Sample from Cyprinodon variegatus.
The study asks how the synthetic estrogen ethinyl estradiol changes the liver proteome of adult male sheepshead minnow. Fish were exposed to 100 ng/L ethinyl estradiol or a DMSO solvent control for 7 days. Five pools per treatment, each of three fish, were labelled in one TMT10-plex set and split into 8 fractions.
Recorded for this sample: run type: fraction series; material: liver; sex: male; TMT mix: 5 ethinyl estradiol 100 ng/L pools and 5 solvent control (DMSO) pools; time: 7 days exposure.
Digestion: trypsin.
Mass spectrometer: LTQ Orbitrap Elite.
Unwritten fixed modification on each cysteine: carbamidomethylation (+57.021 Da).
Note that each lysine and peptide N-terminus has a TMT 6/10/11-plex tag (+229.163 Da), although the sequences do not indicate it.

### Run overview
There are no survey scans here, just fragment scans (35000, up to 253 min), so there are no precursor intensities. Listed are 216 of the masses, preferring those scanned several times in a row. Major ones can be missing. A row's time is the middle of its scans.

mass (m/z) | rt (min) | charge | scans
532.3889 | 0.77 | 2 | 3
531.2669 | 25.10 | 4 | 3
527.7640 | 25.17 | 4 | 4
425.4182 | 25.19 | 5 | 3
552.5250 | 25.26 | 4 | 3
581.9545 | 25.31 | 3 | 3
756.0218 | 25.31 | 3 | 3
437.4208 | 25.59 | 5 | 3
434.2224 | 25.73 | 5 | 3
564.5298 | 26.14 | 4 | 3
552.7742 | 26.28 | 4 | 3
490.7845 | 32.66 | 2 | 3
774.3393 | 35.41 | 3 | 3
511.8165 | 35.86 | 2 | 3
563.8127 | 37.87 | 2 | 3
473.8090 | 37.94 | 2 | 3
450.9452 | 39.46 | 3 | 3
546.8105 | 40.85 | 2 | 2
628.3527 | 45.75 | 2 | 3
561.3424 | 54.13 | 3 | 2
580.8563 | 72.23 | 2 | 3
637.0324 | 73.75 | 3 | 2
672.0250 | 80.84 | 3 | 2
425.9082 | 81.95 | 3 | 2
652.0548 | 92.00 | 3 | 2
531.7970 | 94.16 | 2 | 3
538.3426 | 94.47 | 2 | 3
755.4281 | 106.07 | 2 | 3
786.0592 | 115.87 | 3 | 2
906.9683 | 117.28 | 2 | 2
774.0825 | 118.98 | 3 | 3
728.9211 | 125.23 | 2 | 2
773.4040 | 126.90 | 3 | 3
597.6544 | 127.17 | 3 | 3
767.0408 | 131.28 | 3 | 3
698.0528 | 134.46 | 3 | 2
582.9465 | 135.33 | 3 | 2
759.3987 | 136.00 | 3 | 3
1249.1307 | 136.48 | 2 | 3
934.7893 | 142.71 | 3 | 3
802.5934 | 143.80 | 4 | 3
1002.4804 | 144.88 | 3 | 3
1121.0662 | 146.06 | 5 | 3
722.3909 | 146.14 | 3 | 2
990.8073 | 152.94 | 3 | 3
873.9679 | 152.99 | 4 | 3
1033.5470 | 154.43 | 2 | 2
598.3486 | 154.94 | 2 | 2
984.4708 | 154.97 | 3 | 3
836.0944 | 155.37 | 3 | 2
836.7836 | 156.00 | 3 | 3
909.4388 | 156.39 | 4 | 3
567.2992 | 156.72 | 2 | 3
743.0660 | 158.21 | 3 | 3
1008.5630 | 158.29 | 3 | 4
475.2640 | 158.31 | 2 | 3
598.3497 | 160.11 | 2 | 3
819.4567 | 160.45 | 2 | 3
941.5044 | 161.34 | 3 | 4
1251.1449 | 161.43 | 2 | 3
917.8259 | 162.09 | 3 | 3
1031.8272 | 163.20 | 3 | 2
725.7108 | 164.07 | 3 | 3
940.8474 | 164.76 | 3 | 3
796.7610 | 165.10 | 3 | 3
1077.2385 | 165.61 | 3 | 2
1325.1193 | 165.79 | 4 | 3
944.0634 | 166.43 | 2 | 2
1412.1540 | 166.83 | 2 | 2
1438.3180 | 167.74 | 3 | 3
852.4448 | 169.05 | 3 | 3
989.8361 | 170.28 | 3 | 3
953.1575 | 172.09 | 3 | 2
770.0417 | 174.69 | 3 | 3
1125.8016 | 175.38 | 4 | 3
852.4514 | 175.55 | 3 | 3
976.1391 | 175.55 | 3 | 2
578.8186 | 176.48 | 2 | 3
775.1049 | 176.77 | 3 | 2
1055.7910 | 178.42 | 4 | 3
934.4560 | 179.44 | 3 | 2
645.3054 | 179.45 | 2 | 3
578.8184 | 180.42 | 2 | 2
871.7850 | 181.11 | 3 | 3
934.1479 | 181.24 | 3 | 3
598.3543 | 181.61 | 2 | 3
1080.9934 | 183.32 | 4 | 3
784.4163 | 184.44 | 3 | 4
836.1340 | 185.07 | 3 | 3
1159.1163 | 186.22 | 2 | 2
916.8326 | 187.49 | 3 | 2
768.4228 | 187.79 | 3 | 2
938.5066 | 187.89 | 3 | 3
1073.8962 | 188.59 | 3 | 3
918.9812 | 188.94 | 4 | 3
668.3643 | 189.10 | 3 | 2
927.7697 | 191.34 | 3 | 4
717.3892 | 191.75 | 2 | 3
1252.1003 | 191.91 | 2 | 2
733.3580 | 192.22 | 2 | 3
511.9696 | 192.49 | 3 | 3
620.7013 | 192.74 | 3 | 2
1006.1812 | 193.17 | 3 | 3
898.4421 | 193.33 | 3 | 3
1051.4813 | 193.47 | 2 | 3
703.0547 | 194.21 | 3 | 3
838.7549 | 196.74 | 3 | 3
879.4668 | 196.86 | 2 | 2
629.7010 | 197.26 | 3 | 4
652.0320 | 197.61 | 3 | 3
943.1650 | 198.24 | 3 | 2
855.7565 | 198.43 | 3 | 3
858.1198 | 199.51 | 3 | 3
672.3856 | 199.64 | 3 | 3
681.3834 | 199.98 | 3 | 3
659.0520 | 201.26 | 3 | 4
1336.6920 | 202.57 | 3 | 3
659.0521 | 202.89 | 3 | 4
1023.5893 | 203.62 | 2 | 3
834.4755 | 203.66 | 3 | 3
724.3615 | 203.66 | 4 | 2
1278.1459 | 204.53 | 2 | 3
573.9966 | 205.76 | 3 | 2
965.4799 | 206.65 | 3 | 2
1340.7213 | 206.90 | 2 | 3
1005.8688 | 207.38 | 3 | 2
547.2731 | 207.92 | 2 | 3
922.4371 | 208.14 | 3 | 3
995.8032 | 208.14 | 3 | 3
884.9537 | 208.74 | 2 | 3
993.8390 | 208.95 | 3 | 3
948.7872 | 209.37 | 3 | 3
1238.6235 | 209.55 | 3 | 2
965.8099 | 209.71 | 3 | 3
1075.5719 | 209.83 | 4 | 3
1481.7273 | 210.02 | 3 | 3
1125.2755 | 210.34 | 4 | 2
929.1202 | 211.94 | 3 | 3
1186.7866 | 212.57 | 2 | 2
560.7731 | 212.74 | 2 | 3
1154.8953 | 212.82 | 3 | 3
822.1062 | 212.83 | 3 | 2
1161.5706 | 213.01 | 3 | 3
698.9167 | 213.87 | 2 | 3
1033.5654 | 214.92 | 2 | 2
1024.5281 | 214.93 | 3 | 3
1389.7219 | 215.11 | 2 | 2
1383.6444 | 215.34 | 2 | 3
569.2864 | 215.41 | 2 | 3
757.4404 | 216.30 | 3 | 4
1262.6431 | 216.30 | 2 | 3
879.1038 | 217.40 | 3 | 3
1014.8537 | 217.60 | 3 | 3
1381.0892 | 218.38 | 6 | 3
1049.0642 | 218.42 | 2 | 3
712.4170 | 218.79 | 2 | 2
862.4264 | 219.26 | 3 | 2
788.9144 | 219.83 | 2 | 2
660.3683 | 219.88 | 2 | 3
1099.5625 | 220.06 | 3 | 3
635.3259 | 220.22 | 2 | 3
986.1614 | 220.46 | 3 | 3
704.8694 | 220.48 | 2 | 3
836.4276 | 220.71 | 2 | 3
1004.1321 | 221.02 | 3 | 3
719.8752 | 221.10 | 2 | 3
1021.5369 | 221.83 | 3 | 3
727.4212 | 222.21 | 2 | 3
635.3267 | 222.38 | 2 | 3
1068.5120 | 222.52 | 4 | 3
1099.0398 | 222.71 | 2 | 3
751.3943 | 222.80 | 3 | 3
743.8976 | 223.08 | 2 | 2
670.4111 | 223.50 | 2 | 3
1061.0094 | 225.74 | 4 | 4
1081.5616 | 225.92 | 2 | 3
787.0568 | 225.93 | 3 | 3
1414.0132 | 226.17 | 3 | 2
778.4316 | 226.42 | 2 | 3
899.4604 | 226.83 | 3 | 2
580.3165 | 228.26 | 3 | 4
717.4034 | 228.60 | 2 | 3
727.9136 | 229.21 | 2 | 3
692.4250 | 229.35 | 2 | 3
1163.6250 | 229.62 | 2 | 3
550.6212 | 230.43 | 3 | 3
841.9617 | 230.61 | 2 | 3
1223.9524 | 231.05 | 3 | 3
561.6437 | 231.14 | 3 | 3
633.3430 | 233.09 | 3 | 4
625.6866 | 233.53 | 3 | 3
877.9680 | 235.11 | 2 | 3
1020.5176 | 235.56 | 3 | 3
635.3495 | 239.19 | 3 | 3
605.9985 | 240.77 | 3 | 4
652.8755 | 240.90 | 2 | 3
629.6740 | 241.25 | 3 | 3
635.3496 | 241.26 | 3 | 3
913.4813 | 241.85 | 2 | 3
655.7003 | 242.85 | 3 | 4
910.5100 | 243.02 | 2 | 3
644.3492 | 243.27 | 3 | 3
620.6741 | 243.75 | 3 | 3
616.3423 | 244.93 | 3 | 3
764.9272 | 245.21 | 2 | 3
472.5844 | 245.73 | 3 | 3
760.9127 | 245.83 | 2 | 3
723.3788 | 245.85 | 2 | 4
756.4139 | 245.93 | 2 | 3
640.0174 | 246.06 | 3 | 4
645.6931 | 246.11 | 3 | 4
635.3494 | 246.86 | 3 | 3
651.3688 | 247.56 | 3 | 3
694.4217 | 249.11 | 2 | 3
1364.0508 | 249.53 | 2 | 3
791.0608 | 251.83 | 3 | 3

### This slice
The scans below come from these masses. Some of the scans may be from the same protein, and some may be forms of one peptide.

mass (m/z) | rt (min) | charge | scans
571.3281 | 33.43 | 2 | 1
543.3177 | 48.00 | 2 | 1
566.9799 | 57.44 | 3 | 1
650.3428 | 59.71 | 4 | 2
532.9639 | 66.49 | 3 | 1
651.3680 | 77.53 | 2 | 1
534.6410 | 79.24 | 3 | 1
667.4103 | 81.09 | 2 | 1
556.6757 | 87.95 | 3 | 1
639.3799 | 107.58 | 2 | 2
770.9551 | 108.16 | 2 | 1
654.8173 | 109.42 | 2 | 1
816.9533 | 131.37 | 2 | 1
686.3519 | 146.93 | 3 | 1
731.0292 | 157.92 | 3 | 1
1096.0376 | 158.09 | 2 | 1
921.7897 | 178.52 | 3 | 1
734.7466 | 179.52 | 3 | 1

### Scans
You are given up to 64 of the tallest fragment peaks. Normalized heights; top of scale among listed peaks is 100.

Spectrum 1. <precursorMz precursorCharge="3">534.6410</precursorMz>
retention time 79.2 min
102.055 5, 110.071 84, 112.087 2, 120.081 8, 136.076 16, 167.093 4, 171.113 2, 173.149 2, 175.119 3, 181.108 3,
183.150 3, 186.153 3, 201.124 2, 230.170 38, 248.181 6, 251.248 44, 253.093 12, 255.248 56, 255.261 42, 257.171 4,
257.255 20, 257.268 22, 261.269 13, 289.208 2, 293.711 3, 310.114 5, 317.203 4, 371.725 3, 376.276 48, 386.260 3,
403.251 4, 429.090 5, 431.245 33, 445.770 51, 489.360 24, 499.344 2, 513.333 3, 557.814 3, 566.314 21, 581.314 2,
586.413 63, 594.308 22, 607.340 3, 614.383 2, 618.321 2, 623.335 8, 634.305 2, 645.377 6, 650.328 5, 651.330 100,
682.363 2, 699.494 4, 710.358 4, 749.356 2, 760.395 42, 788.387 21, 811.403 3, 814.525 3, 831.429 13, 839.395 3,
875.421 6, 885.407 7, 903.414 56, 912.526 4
Peak annotations:
| m/z | ion |
|---|---|
| 651.330 | b4 |
| 110.071 | H immonium |
| 586.413 | y3 |
| 903.414 | b6 |
| 376.276 | y1 |
| 760.395 | a5 |
| 230.170 | cleaved tag |
| 431.245 | b2 |
| 489.360 | y2 |
| 594.308 | b3 |
| 566.314 | a3 |
| 788.387 | b5 |
| 136.076 | Y immonium |
| 253.093 | internal HD |
| 623.335 | a4 |
| 885.407 | b6-18 |
| 875.421 | a6 |
| 310.114 | internal GHD |
| 699.494 | y4 |
| 317.203 | b1 |
| 403.251 | a2 |
| 293.711 | y3^2 |
| 814.525 | y5 |
| 634.305 | b4-17 |
| 289.208 | a1 |
Assignment: SNYGHDIPLK
How sure: high
From: Proteasome subunit alpha type (A0A3Q2CLV2)

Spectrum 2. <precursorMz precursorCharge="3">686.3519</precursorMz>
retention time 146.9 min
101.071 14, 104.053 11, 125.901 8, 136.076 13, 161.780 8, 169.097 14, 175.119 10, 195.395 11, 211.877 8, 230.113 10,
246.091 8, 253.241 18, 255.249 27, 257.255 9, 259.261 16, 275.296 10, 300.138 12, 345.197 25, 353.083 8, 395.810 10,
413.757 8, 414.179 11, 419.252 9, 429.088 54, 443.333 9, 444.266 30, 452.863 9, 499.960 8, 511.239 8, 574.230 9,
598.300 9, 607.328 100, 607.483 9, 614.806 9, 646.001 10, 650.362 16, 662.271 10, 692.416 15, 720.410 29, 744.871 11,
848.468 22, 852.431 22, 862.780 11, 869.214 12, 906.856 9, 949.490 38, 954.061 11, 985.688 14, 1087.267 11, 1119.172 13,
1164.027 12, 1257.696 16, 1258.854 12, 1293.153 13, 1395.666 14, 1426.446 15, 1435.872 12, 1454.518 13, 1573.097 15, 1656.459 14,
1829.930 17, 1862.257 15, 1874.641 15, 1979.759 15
Peak annotations:
| m/z | ion |
|---|---|
| 607.328 | b3 |
| 949.490 | y8 |
| 444.266 | b2 |
| 720.410 | b4 |
| 345.197 | b1 |
| 852.431 | y7 |
| 848.468 | b5 |
| 650.362 | y5 |
| 692.416 | a4 |
| 101.071 | Q immonium |
| 136.076 | Y immonium |
| 300.138 | internal MPA |
| 414.179 | internal PAMN |
| 104.053 | M immonium |
| 175.119 | y1 |
Assignment: DVYIQEMPAMNVYVR
How sure: high
From: Heme-binding protein 1 (A0A3Q2CXM8)

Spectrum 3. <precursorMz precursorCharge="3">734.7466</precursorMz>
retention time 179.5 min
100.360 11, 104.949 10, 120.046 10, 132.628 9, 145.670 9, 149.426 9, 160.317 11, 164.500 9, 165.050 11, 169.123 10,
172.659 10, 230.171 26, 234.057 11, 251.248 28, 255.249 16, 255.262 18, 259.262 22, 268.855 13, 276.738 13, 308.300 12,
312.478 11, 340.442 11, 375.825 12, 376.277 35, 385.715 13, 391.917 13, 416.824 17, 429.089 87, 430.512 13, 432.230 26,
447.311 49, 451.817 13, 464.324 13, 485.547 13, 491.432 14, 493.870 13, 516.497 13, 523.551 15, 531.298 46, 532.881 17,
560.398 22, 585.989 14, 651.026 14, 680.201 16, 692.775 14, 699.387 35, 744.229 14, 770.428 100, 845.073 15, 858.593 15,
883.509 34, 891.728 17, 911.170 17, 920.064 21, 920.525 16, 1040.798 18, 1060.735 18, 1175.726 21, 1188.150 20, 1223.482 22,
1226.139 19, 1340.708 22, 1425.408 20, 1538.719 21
Peak annotations:
| m/z | ion |
|---|---|
| 770.428 | b6 |
| 447.311 | y2 |
| 531.298 | b3 |
| 376.277 | y1 |
| 699.387 | b5 |
| 883.509 | b7 |
| 230.171 | cleaved tag |
| 432.230 | b2 |
| 560.398 | y3 |
Assignment: SDVPAALLSEATEELAK
How sure: high
From: Macrophage migration inhibitory factor (A0A3Q2EGT6)

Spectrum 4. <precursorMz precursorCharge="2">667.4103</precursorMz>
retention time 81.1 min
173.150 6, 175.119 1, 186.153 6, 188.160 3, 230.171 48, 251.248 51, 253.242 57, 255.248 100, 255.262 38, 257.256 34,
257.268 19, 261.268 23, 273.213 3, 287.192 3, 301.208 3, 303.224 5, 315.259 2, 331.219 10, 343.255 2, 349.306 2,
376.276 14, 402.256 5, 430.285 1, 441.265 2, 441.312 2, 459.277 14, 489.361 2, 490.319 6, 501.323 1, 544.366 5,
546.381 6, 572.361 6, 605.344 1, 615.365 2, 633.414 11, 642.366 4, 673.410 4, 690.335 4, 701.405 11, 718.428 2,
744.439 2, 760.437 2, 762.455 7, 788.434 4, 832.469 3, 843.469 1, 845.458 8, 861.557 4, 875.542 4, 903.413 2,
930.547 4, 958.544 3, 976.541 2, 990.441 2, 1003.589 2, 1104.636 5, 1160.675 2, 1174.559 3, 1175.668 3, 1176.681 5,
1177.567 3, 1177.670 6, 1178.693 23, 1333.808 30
Peak annotations:
| m/z | ion |
|---|---|
| 230.171 | cleaved tag |
| 1333.808 | prec |
| 376.276 | y1 |
| 459.277 | b2 |
| 633.414 | y4 |
| 701.405 | b4 |
| 331.219 | b1 |
| 845.458 | b6 |
| 762.455 | y5 |
| 546.381 | y3 |
| 572.361 | b3 |
| 303.224 | a1 |
| 544.366 | a3 |
| 875.542 | y6 |
| 788.434 | b5 |
| 673.410 | a4 |
| 930.547 | a7 |
| 958.544 | b7 |
| 489.361 | y2 |
| 441.265 | b2-18 |
| 760.437 | a5 |
| 744.439 | y5-18 |
Assignment: TQLESGIK
How sure: high
From: Apolipoprotein Eb (A0A3Q2DAB1)

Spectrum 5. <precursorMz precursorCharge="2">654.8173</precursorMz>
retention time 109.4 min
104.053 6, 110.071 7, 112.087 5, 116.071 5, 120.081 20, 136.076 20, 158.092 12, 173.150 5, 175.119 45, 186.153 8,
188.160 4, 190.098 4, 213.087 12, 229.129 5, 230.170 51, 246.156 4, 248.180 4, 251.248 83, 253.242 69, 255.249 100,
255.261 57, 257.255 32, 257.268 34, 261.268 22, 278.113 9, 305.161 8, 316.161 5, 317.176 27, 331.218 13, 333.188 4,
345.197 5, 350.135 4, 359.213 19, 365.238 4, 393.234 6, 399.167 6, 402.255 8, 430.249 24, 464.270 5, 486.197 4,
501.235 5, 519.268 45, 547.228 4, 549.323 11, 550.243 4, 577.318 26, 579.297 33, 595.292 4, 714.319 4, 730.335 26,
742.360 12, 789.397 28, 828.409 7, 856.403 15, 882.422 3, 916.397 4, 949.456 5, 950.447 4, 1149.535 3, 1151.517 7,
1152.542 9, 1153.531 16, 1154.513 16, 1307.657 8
Peak annotations:
| m/z | ion |
|---|---|
| 230.170 | cleaved tag |
| 175.119 | y1 |
| 579.297 | b3 |
| 730.335 | y5 |
| 136.076 | Y immonium |
| 120.081 | F immonium |
| 856.403 | b5 |
| 742.360 | b4 |
| 158.092 | y1-17 |
| 305.161 | y2-17 |
| 828.409 | a5 |
| 393.234 | b1 |
| 104.053 | M immonium |
| 112.087 | R-17 immonium |
| 464.270 | b2 |
| 365.238 | a1 |
| 350.135 | internal ADY |
| 916.397 | y7 |
| 550.243 | y4-17 |
Assignment: YADYNMFR
How sure: high
From: Fibrinogen gamma chain (A0A3Q2FUE5)

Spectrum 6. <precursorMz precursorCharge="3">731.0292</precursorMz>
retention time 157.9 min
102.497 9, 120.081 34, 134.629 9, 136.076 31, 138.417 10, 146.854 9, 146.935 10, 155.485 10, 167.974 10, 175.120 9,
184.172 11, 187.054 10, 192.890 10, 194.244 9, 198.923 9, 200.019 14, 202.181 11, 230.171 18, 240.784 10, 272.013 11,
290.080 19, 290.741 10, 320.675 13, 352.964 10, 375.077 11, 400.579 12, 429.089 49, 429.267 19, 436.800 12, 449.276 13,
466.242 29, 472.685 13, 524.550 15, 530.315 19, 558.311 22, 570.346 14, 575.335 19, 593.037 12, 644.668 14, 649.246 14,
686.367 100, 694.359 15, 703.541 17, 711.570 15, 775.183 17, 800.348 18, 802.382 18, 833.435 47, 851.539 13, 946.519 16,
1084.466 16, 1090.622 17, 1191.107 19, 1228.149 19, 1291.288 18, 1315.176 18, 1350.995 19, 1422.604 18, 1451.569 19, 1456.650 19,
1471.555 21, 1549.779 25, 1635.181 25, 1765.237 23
Peak annotations:
| m/z | ion |
|---|---|
| 686.367 | b4 |
| 833.435 | b5 |
| 120.081 | F immonium |
| 136.076 | Y immonium |
| 466.242 | y4 |
| 558.311 | b3 |
| 429.267 | b2 |
| 530.315 | a3 |
| 230.171 | cleaved tag |
| 946.519 | b6 |
| 694.359 | y6 |
| 175.120 | y1 |
Assignment: AQEQFLVYCEIDSFGR
How sure: high
From: Fibrinogen gamma chain (A0A3Q2FUE5)

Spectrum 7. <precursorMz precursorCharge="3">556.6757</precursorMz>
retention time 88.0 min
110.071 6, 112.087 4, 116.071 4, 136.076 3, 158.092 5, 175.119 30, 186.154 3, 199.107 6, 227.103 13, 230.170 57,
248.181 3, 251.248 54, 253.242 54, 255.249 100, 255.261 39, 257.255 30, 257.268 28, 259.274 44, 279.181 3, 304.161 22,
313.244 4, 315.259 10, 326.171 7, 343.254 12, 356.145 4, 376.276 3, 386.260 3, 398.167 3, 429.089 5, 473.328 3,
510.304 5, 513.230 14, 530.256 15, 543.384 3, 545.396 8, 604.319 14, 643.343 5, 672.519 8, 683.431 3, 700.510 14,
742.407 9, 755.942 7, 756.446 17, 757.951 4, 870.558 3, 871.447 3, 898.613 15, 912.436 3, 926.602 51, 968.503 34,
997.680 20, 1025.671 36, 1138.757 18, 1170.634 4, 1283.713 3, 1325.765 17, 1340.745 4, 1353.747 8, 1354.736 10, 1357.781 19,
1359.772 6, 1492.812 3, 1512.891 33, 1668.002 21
Peak annotations:
| m/z | ion |
|---|---|
| 230.170 | cleaved tag |
| 926.602 | b4 |
| 1025.671 | b5 |
| 968.503 | y8 |
| 175.119 | y1 |
| 304.161 | y2 |
| 1668.002 | prec |
| 997.680 | a5 |
| 1138.757 | b6 |
| 1325.765 | y9 |
| 898.613 | a4 |
| 530.256 | y4 |
| 700.510 | b2 |
| 513.230 | y4-17 |
| 343.254 | b1 |
| 315.259 | a1 |
| 742.407 | y6 |
| 672.519 | a2 |
| 326.171 | internal PEV |
| 643.343 | y5 |
| 158.092 | y1-17 |
| 112.087 | R-17 immonium |
| 356.145 | internal PEE |
| 871.447 | y7 |
| 683.431 | internal KPEV |
Assignment: IKPEVLPEER
How sure: high
From: Cold shock domain-containing protein E1 (A0A3Q2C723)

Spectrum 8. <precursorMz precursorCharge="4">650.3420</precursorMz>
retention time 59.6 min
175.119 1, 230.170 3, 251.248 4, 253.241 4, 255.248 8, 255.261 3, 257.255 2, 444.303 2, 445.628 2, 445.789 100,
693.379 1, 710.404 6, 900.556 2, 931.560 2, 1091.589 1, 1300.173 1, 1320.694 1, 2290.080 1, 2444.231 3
Peak annotations:
| m/z | ion |
|---|---|
| 710.404 | y6 |
| 230.170 | cleaved tag |
| 931.560 | b5 |
| 693.379 | y6-17 |
| 1091.589 | b6 |
| 1320.694 | b8 |
| 175.119 | y1 |
Assignment: KGSAECTQPENLDPANRPR
How sure: fairly high
From: N-acylneuraminate cytidylyltransferase (A0A3Q2CD93)

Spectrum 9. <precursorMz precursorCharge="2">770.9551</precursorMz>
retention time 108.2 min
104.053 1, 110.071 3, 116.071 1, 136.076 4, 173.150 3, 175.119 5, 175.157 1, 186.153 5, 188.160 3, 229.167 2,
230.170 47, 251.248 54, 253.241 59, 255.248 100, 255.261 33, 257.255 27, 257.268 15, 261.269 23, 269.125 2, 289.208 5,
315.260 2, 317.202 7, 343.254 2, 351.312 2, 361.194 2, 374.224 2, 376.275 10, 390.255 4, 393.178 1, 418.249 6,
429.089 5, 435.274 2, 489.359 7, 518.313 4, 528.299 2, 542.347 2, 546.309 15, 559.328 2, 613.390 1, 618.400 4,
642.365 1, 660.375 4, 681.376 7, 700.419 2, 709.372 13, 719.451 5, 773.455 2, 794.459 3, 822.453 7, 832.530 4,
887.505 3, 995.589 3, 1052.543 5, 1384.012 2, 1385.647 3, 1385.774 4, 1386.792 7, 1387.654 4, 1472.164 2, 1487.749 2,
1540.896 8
Peak annotations:
| m/z | ion |
|---|---|
| 230.170 | cleaved tag |
| 546.309 | b3 |
| 709.372 | b4 |
| 376.275 | y1 |
| 1540.896 | prec |
| 317.202 | b1 |
| 681.376 | a4 |
| 822.453 | b5 |
| 489.359 | y2 |
| 418.249 | b2 |
| 719.451 | y4 |
| 1052.543 | b7 |
| 289.208 | a1 |
| 618.400 | y3 |
| 136.076 | Y immonium |
| 518.313 | a3 |
| 832.530 | y5 |
| 390.255 | a2 |
| 794.459 | a5 |
| 995.589 | y6 |
| 528.299 | b3-18 |
Assignment: STQYLTELK
How sure: high
From: Apolipoprotein Eb (A0A3Q2DAB1)

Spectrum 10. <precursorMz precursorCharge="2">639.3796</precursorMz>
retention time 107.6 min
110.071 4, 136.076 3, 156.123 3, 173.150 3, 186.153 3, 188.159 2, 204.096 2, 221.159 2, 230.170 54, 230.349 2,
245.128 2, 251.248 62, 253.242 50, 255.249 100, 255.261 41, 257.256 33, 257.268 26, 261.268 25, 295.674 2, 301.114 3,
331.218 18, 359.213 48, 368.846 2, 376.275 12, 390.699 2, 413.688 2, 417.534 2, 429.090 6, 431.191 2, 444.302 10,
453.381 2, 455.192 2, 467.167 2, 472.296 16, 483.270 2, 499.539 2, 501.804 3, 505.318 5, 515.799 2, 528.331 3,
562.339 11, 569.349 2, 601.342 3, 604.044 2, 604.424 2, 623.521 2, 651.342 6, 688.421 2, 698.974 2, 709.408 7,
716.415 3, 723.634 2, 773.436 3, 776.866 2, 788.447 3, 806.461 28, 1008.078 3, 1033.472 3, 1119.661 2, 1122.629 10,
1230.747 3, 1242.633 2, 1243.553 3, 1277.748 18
Peak annotations:
| m/z | ion |
|---|---|
| 230.170 | cleaved tag |
| 359.213 | b1 |
| 806.461 | y5 |
| 331.218 | a1 |
| 1277.748 | prec |
| 472.296 | b2 |
| 376.275 | y1 |
| 562.339 | y3 |
| 444.302 | a2 |
| 709.408 | y4 |
| 505.318 | y2 |
| 716.415 | b4 |
| 788.447 | y5-18 |
| 773.436 | b5 |
| 569.349 | b3 |
| 688.421 | a4 |
| 431.191 | internal PFGE |
Assignment: ELPFGEK
How sure: high
From: Cold shock domain-containing protein E1 (A0A3Q2C723)

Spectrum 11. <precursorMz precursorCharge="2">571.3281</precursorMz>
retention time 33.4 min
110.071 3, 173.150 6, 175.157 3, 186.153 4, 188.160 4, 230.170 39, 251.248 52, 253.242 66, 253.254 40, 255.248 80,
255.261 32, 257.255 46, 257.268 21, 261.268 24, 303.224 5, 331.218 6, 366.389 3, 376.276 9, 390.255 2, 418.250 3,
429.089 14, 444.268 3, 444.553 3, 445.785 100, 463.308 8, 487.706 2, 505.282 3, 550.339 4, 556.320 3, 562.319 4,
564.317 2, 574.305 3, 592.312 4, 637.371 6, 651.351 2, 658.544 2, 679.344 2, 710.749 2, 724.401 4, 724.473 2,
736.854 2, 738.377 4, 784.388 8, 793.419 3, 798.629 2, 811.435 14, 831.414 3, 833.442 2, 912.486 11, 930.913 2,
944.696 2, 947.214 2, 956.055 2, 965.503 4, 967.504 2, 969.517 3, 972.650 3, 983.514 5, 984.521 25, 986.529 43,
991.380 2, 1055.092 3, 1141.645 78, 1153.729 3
Peak annotations:
| m/z | ion |
|---|---|
| 1141.645 | prec |
| 230.170 | cleaved tag |
| 811.435 | y6 |
| 376.276 | y1 |
| 463.308 | y2 |
| 331.218 | b1 |
| 637.371 | y4 |
| 303.224 | a1 |
| 724.401 | y5 |
| 592.312 | b4 |
| 562.319 | prec-18^2 |
| 550.339 | y3 |
| 793.419 | y6-18 |
| 505.282 | b3 |
| 418.250 | b2 |
| 574.305 | b4-18 |
| 679.344 | b5 |
| 564.317 | a4 |
| 390.255 | a2 |
| 651.351 | a5 |
Assignment: TSSSSSK
How sure: fairly high
From: N-acylneuraminate cytidylyltransferase (A0A3Q2CD93)

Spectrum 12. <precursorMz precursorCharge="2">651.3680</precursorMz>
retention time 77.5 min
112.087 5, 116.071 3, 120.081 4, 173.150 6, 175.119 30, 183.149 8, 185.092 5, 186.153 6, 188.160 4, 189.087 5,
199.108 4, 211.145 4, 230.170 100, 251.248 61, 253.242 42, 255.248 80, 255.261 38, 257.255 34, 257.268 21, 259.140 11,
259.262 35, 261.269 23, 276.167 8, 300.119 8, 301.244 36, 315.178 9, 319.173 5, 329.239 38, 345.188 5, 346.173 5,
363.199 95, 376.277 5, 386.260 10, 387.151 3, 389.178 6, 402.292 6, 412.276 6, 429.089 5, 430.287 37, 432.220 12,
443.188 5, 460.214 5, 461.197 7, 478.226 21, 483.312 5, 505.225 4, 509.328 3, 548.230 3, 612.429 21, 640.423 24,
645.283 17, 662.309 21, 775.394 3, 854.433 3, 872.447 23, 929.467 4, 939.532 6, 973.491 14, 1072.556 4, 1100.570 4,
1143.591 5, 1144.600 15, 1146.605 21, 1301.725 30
Peak annotations:
| m/z | ion |
|---|---|
| 230.170 | cleaved tag |
| 363.199 | y3 |
| 329.239 | b1 |
| 430.287 | b2 |
| 301.244 | a1 |
| 175.119 | y1 |
| 1301.725 | prec |
| 640.423 | b4 |
| 872.447 | y8 |
| 662.309 | y6 |
| 478.226 | y4 |
| 612.429 | a4 |
| 645.283 | y6-17 |
| 973.491 | y9 |
| 259.140 | y2-17 |
| 276.167 | y2 |
| 300.119 | internal PSD |
| 461.197 | y4-17 |
| 412.276 | b2-18 |
| 402.292 | a2 |
| 939.532 | b7 |
| 460.214 | y4-18 |
| 346.173 | y3-17 |
| 345.188 | y3-18 |
| 112.087 | R-17 immonium |
| 548.230 | y5-17 |
| 387.151 | internal PSDS |
| 775.394 | y7 |
| 854.433 | y8-18 |
| 509.328 | b3-18 |
Assignment: VTPIPSDSTR
How sure: high
From: Small ribosomal subunit protein uS11 (A0A3Q2DBU5)

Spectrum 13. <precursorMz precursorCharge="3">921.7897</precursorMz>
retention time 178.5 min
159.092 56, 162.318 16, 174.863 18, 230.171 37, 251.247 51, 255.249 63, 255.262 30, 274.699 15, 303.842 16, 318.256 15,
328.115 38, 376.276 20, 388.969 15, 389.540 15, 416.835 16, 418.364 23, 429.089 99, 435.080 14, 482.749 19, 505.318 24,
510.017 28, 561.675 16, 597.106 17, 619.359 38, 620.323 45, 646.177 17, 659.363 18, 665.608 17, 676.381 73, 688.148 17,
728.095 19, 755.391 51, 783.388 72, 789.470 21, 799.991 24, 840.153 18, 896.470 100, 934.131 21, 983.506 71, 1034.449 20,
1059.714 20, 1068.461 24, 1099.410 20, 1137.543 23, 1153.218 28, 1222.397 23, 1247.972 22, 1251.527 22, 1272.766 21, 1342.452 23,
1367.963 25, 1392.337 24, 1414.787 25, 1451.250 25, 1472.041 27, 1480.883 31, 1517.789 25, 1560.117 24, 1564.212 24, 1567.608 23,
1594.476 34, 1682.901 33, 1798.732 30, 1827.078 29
Peak annotations:
| m/z | ion |
|---|---|
| 896.470 | b6 |
| 676.381 | y4 |
| 783.388 | b5 |
| 983.506 | b7 |
| 159.092 | W immonium |
| 755.391 | a5 |
| 620.323 | b4 |
| 619.359 | y3 |
| 328.115 | internal PDD |
| 230.171 | cleaved tag |
| 505.318 | y2 |
| 789.470 | y5 |
| 376.276 | y1 |
Assignment: EGFGYLSPDDTTEFWLGNEK
How sure: fairly high
From: Fibrinogen gamma chain (A0A3Q2FUE5)

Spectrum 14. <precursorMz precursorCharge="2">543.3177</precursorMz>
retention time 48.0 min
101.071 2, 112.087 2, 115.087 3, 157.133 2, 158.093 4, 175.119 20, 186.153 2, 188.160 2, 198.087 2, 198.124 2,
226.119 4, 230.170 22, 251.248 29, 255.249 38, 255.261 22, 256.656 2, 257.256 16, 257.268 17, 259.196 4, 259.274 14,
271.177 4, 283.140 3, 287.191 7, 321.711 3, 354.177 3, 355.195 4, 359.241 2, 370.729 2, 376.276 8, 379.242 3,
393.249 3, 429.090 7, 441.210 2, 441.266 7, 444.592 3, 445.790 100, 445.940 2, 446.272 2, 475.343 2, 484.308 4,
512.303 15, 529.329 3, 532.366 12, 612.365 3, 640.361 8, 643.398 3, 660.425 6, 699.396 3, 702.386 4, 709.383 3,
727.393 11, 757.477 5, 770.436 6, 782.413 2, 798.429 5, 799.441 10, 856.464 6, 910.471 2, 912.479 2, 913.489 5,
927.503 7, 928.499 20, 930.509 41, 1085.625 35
Peak annotations:
| m/z | ion |
|---|---|
| 1085.625 | prec |
| 230.170 | cleaved tag |
| 175.119 | y1 |
| 512.303 | b4 |
| 727.393 | b6 |
| 799.441 | y8 |
| 640.361 | b5 |
| 441.266 | b3 |
| 287.191 | b1 |
| 770.436 | a7 |
| 798.429 | b7 |
| 158.093 | y1-17 |
| 484.308 | a4 |
| 259.196 | a1 |
| 702.386 | y7 |
| 271.177 | y2-17 |
| 709.383 | b6-18 |
| 612.365 | a5 |
| 699.396 | a6 |
| 446.272 | y4 |
| 101.071 | Q immonium |
| 782.413 | y8-17 |
| 112.087 | R-17 immonium |
| 359.241 | y3 |
Assignment: GPGAQSALR
How sure: high
From: Small ribosomal subunit protein uS11 (A0A3Q2DBU5)

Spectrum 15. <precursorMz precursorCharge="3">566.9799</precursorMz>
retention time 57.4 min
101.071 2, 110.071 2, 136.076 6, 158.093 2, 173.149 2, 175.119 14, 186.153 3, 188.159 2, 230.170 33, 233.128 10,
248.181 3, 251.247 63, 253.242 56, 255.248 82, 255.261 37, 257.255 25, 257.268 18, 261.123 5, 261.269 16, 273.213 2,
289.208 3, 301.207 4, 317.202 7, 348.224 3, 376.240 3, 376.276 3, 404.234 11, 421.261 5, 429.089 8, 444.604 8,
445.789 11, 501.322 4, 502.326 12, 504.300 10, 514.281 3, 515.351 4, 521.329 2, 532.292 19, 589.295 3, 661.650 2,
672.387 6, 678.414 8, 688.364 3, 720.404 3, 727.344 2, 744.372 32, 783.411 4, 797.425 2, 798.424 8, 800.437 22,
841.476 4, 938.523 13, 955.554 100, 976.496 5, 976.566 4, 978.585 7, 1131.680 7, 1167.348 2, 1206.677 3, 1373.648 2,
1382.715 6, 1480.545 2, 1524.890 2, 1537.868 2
Peak annotations:
| m/z | ion |
|---|---|
| 955.554 | y5 |
| 230.170 | cleaved tag |
| 744.372 | b5 |
| 532.292 | b3 |
| 175.119 | y1 |
| 938.523 | y5-17 |
| 404.234 | b2 |
| 504.300 | a3 |
| 678.414 | y3-17 |
| 317.202 | b1 |
| 1382.715 | y9 |
| 136.076 | Y immonium |
| 841.476 | y4-17 |
| 515.351 | y2-17 |
| 289.208 | a1 |
| 348.224 | y3^2 |
| 376.240 | a2 |
| 514.281 | b3-18 |
| 158.093 | y1-17 |
| 101.071 | Q immonium |
| 727.344 | b5-17 |
Assignment: SSQPDPYYKR
How sure: high
From: Fibrinogen gamma chain (A0A3Q2FUE5)

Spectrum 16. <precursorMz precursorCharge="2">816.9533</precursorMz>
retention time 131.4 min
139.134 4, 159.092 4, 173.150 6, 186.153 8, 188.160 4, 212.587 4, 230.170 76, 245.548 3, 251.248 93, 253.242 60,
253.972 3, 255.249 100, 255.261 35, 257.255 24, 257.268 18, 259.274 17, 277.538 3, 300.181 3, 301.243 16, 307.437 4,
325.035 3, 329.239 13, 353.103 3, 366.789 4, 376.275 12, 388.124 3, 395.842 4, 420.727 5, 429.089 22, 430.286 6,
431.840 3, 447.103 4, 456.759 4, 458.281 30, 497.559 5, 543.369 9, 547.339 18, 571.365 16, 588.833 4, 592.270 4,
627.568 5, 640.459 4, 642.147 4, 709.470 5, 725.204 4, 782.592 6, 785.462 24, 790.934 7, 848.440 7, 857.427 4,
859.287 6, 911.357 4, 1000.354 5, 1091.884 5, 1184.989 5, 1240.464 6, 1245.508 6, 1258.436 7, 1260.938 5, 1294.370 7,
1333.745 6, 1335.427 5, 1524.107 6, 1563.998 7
Peak annotations:
| m/z | ion |
|---|---|
| 230.170 | cleaved tag |
| 458.281 | b2 |
| 785.462 | b5 |
| 547.339 | y3 |
| 571.365 | b3 |
| 301.243 | a1 |
| 329.239 | b1 |
| 376.275 | y1 |
| 543.369 | a3 |
| 848.440 | y5 |
| 430.286 | a2 |
| 159.092 | W immonium |
Assignment: VELVDWDGNK
How sure: medium
From: Fibrinogen gamma chain (A0A3Q2FUE5), if the peptide is right

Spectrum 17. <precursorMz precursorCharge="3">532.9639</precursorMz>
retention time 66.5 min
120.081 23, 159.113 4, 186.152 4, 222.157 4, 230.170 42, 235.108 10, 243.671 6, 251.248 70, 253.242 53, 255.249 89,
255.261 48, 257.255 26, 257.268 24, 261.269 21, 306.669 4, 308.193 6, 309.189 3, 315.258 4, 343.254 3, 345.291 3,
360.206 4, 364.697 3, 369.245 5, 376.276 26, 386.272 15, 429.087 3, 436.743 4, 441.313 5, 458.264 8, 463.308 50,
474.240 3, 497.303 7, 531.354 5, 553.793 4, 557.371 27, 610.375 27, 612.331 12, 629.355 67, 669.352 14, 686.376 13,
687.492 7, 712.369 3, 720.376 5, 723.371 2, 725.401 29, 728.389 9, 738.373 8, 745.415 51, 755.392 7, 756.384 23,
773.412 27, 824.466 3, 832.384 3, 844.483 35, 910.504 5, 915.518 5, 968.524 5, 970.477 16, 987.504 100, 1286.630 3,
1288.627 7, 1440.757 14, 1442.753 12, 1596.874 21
Peak annotations:
| m/z | ion |
|---|---|
| 987.504 | b7 |
| 629.355 | b3 |
| 745.415 | a5 |
| 463.308 | y2 |
| 230.170 | cleaved tag |
| 725.401 | y4 |
| 773.412 | b5 |
| 610.375 | y3 |
| 376.276 | y1 |
| 120.081 | F immonium |
| 756.384 | b5-17 |
| 1596.874 | prec |
| 970.477 | b7-17 |
| 386.272 | b1 |
| 669.352 | b4-17 |
| 686.376 | b4 |
| 612.331 | b3-17 |
| 235.108 | internal FS |
| 755.392 | b5-18 |
| 497.303 | b2-17 |
| 968.524 | y7 |
| 306.669 | b3-17^2 |
| 436.743 | b6^2 |
| 824.466 | y5 |
Assignment: RQDGSVDFSK
How sure: high
From: Fibrinogen gamma chain (A0A3Q2FUE5)

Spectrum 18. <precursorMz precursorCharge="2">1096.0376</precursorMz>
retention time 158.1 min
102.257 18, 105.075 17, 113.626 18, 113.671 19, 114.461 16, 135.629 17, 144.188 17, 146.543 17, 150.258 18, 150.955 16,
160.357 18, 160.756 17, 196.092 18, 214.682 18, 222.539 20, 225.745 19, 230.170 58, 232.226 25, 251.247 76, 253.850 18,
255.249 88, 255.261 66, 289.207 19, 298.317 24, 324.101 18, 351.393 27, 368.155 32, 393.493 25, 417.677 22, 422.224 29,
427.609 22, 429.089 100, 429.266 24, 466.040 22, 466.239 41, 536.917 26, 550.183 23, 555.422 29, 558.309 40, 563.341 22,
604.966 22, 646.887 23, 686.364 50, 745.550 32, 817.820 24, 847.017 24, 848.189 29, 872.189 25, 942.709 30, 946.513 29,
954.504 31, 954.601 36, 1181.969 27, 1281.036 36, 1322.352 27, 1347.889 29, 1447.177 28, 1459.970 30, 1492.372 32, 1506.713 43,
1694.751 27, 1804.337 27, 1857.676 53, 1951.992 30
Same neutral mass as scan 6, at another charge and at about the same time. Recurring here: that scan's b2, b3, b4, b6 and y4.
Peak annotations:
| m/z | ion |
|---|---|
| 230.170 | cleaved tag |
| 686.364 | b4 |
| 466.239 | y4 |
| 558.309 | b3 |
| 946.513 | b6 |
| 429.266 | b2 |
Assignment: AQEQFLVYCEIDSFGR
How sure: fairly high
From: Fibrinogen gamma chain (A0A3Q2FUE5)

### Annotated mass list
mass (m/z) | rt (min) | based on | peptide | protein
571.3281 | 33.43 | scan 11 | TSSSSSK | N-acylneuraminate cytidylyltransferase (A0A3Q2CD93)
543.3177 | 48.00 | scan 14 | GPGAQSALR | Small ribosomal subunit protein uS11 (A0A3Q2DBU5)
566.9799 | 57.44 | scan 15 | SSQPDPYYKR | Fibrinogen gamma chain (A0A3Q2FUE5)
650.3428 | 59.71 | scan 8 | KGSAECTQPENLDPANRPR | N-acylneuraminate cytidylyltransferase (A0A3Q2CD93)
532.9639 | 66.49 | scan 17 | RQDGSVDFSK | Fibrinogen gamma chain (A0A3Q2FUE5)
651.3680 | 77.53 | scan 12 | VTPIPSDSTR | Small ribosomal subunit protein uS11 (A0A3Q2DBU5)
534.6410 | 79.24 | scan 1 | SNYGHDIPLK | Proteasome subunit alpha type (A0A3Q2CLV2)
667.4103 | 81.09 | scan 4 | TQLESGIK | Apolipoprotein Eb (A0A3Q2DAB1)
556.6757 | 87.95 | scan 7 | IKPEVLPEER | Cold shock domain-containing protein E1 (A0A3Q2C723)
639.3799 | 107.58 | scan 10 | ELPFGEK | Cold shock domain-containing protein E1 (A0A3Q2C723)
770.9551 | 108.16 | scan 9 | STQYLTELK | Apolipoprotein Eb (A0A3Q2DAB1)
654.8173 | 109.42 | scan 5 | YADYNMFR | Fibrinogen gamma chain (A0A3Q2FUE5)
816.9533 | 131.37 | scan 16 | VELVDWDGNK (uncertain) | Fibrinogen gamma chain (A0A3Q2FUE5), if the peptide is right
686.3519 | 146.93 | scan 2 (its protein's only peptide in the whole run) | DVYIQEMPAMNVYVR | Heme-binding protein 1 (A0A3Q2CXM8) (rests on one peptide)
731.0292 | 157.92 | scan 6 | AQEQFLVYCEIDSFGR | Fibrinogen gamma chain (A0A3Q2FUE5)
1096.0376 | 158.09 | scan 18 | AQEQFLVYCEIDSFGR | Fibrinogen gamma chain (A0A3Q2FUE5)
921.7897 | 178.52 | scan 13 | EGFGYLSPDDTTEFWLGNEK | Fibrinogen gamma chain (A0A3Q2FUE5)
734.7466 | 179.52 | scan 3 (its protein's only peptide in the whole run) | SDVPAALLSEATEELAK | Macrophage migration inhibitory factor (A0A3Q2EGT6) (rests on one peptide)

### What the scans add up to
- Scans 4 and 9: 2 peptides of Apolipoprotein Eb (A0A3Q2DAB1). These scans cover residues 190-198 and 287-294 of its 335 residues.
- Scans 5, 6, 13, 15, 17 and 18: 5 peptides of Fibrinogen gamma chain (A0A3Q2FUE5). These scans cover residues 96-105, 194-209, 217-226, 233-252 and 279-286 of its 432 residues. Scan 16 may belong here too.
- Scans 7 and 10: 2 peptides of Cold shock domain-containing protein E1 (A0A3Q2C723). These scans cover residues 195-204 and 400-406 of its 907 residues.
- Scans 8 and 11: 2 peptides of N-acylneuraminate cytidylyltransferase (A0A3Q2CD93). These scans cover residues 18-24 and 174-192 of its 432 residues.
- Scans 12 and 14: 2 peptides of Small ribosomal subunit protein uS11 (A0A3Q2DBU5). These scans cover residues 109-117 and 132-141 of its 151 residues.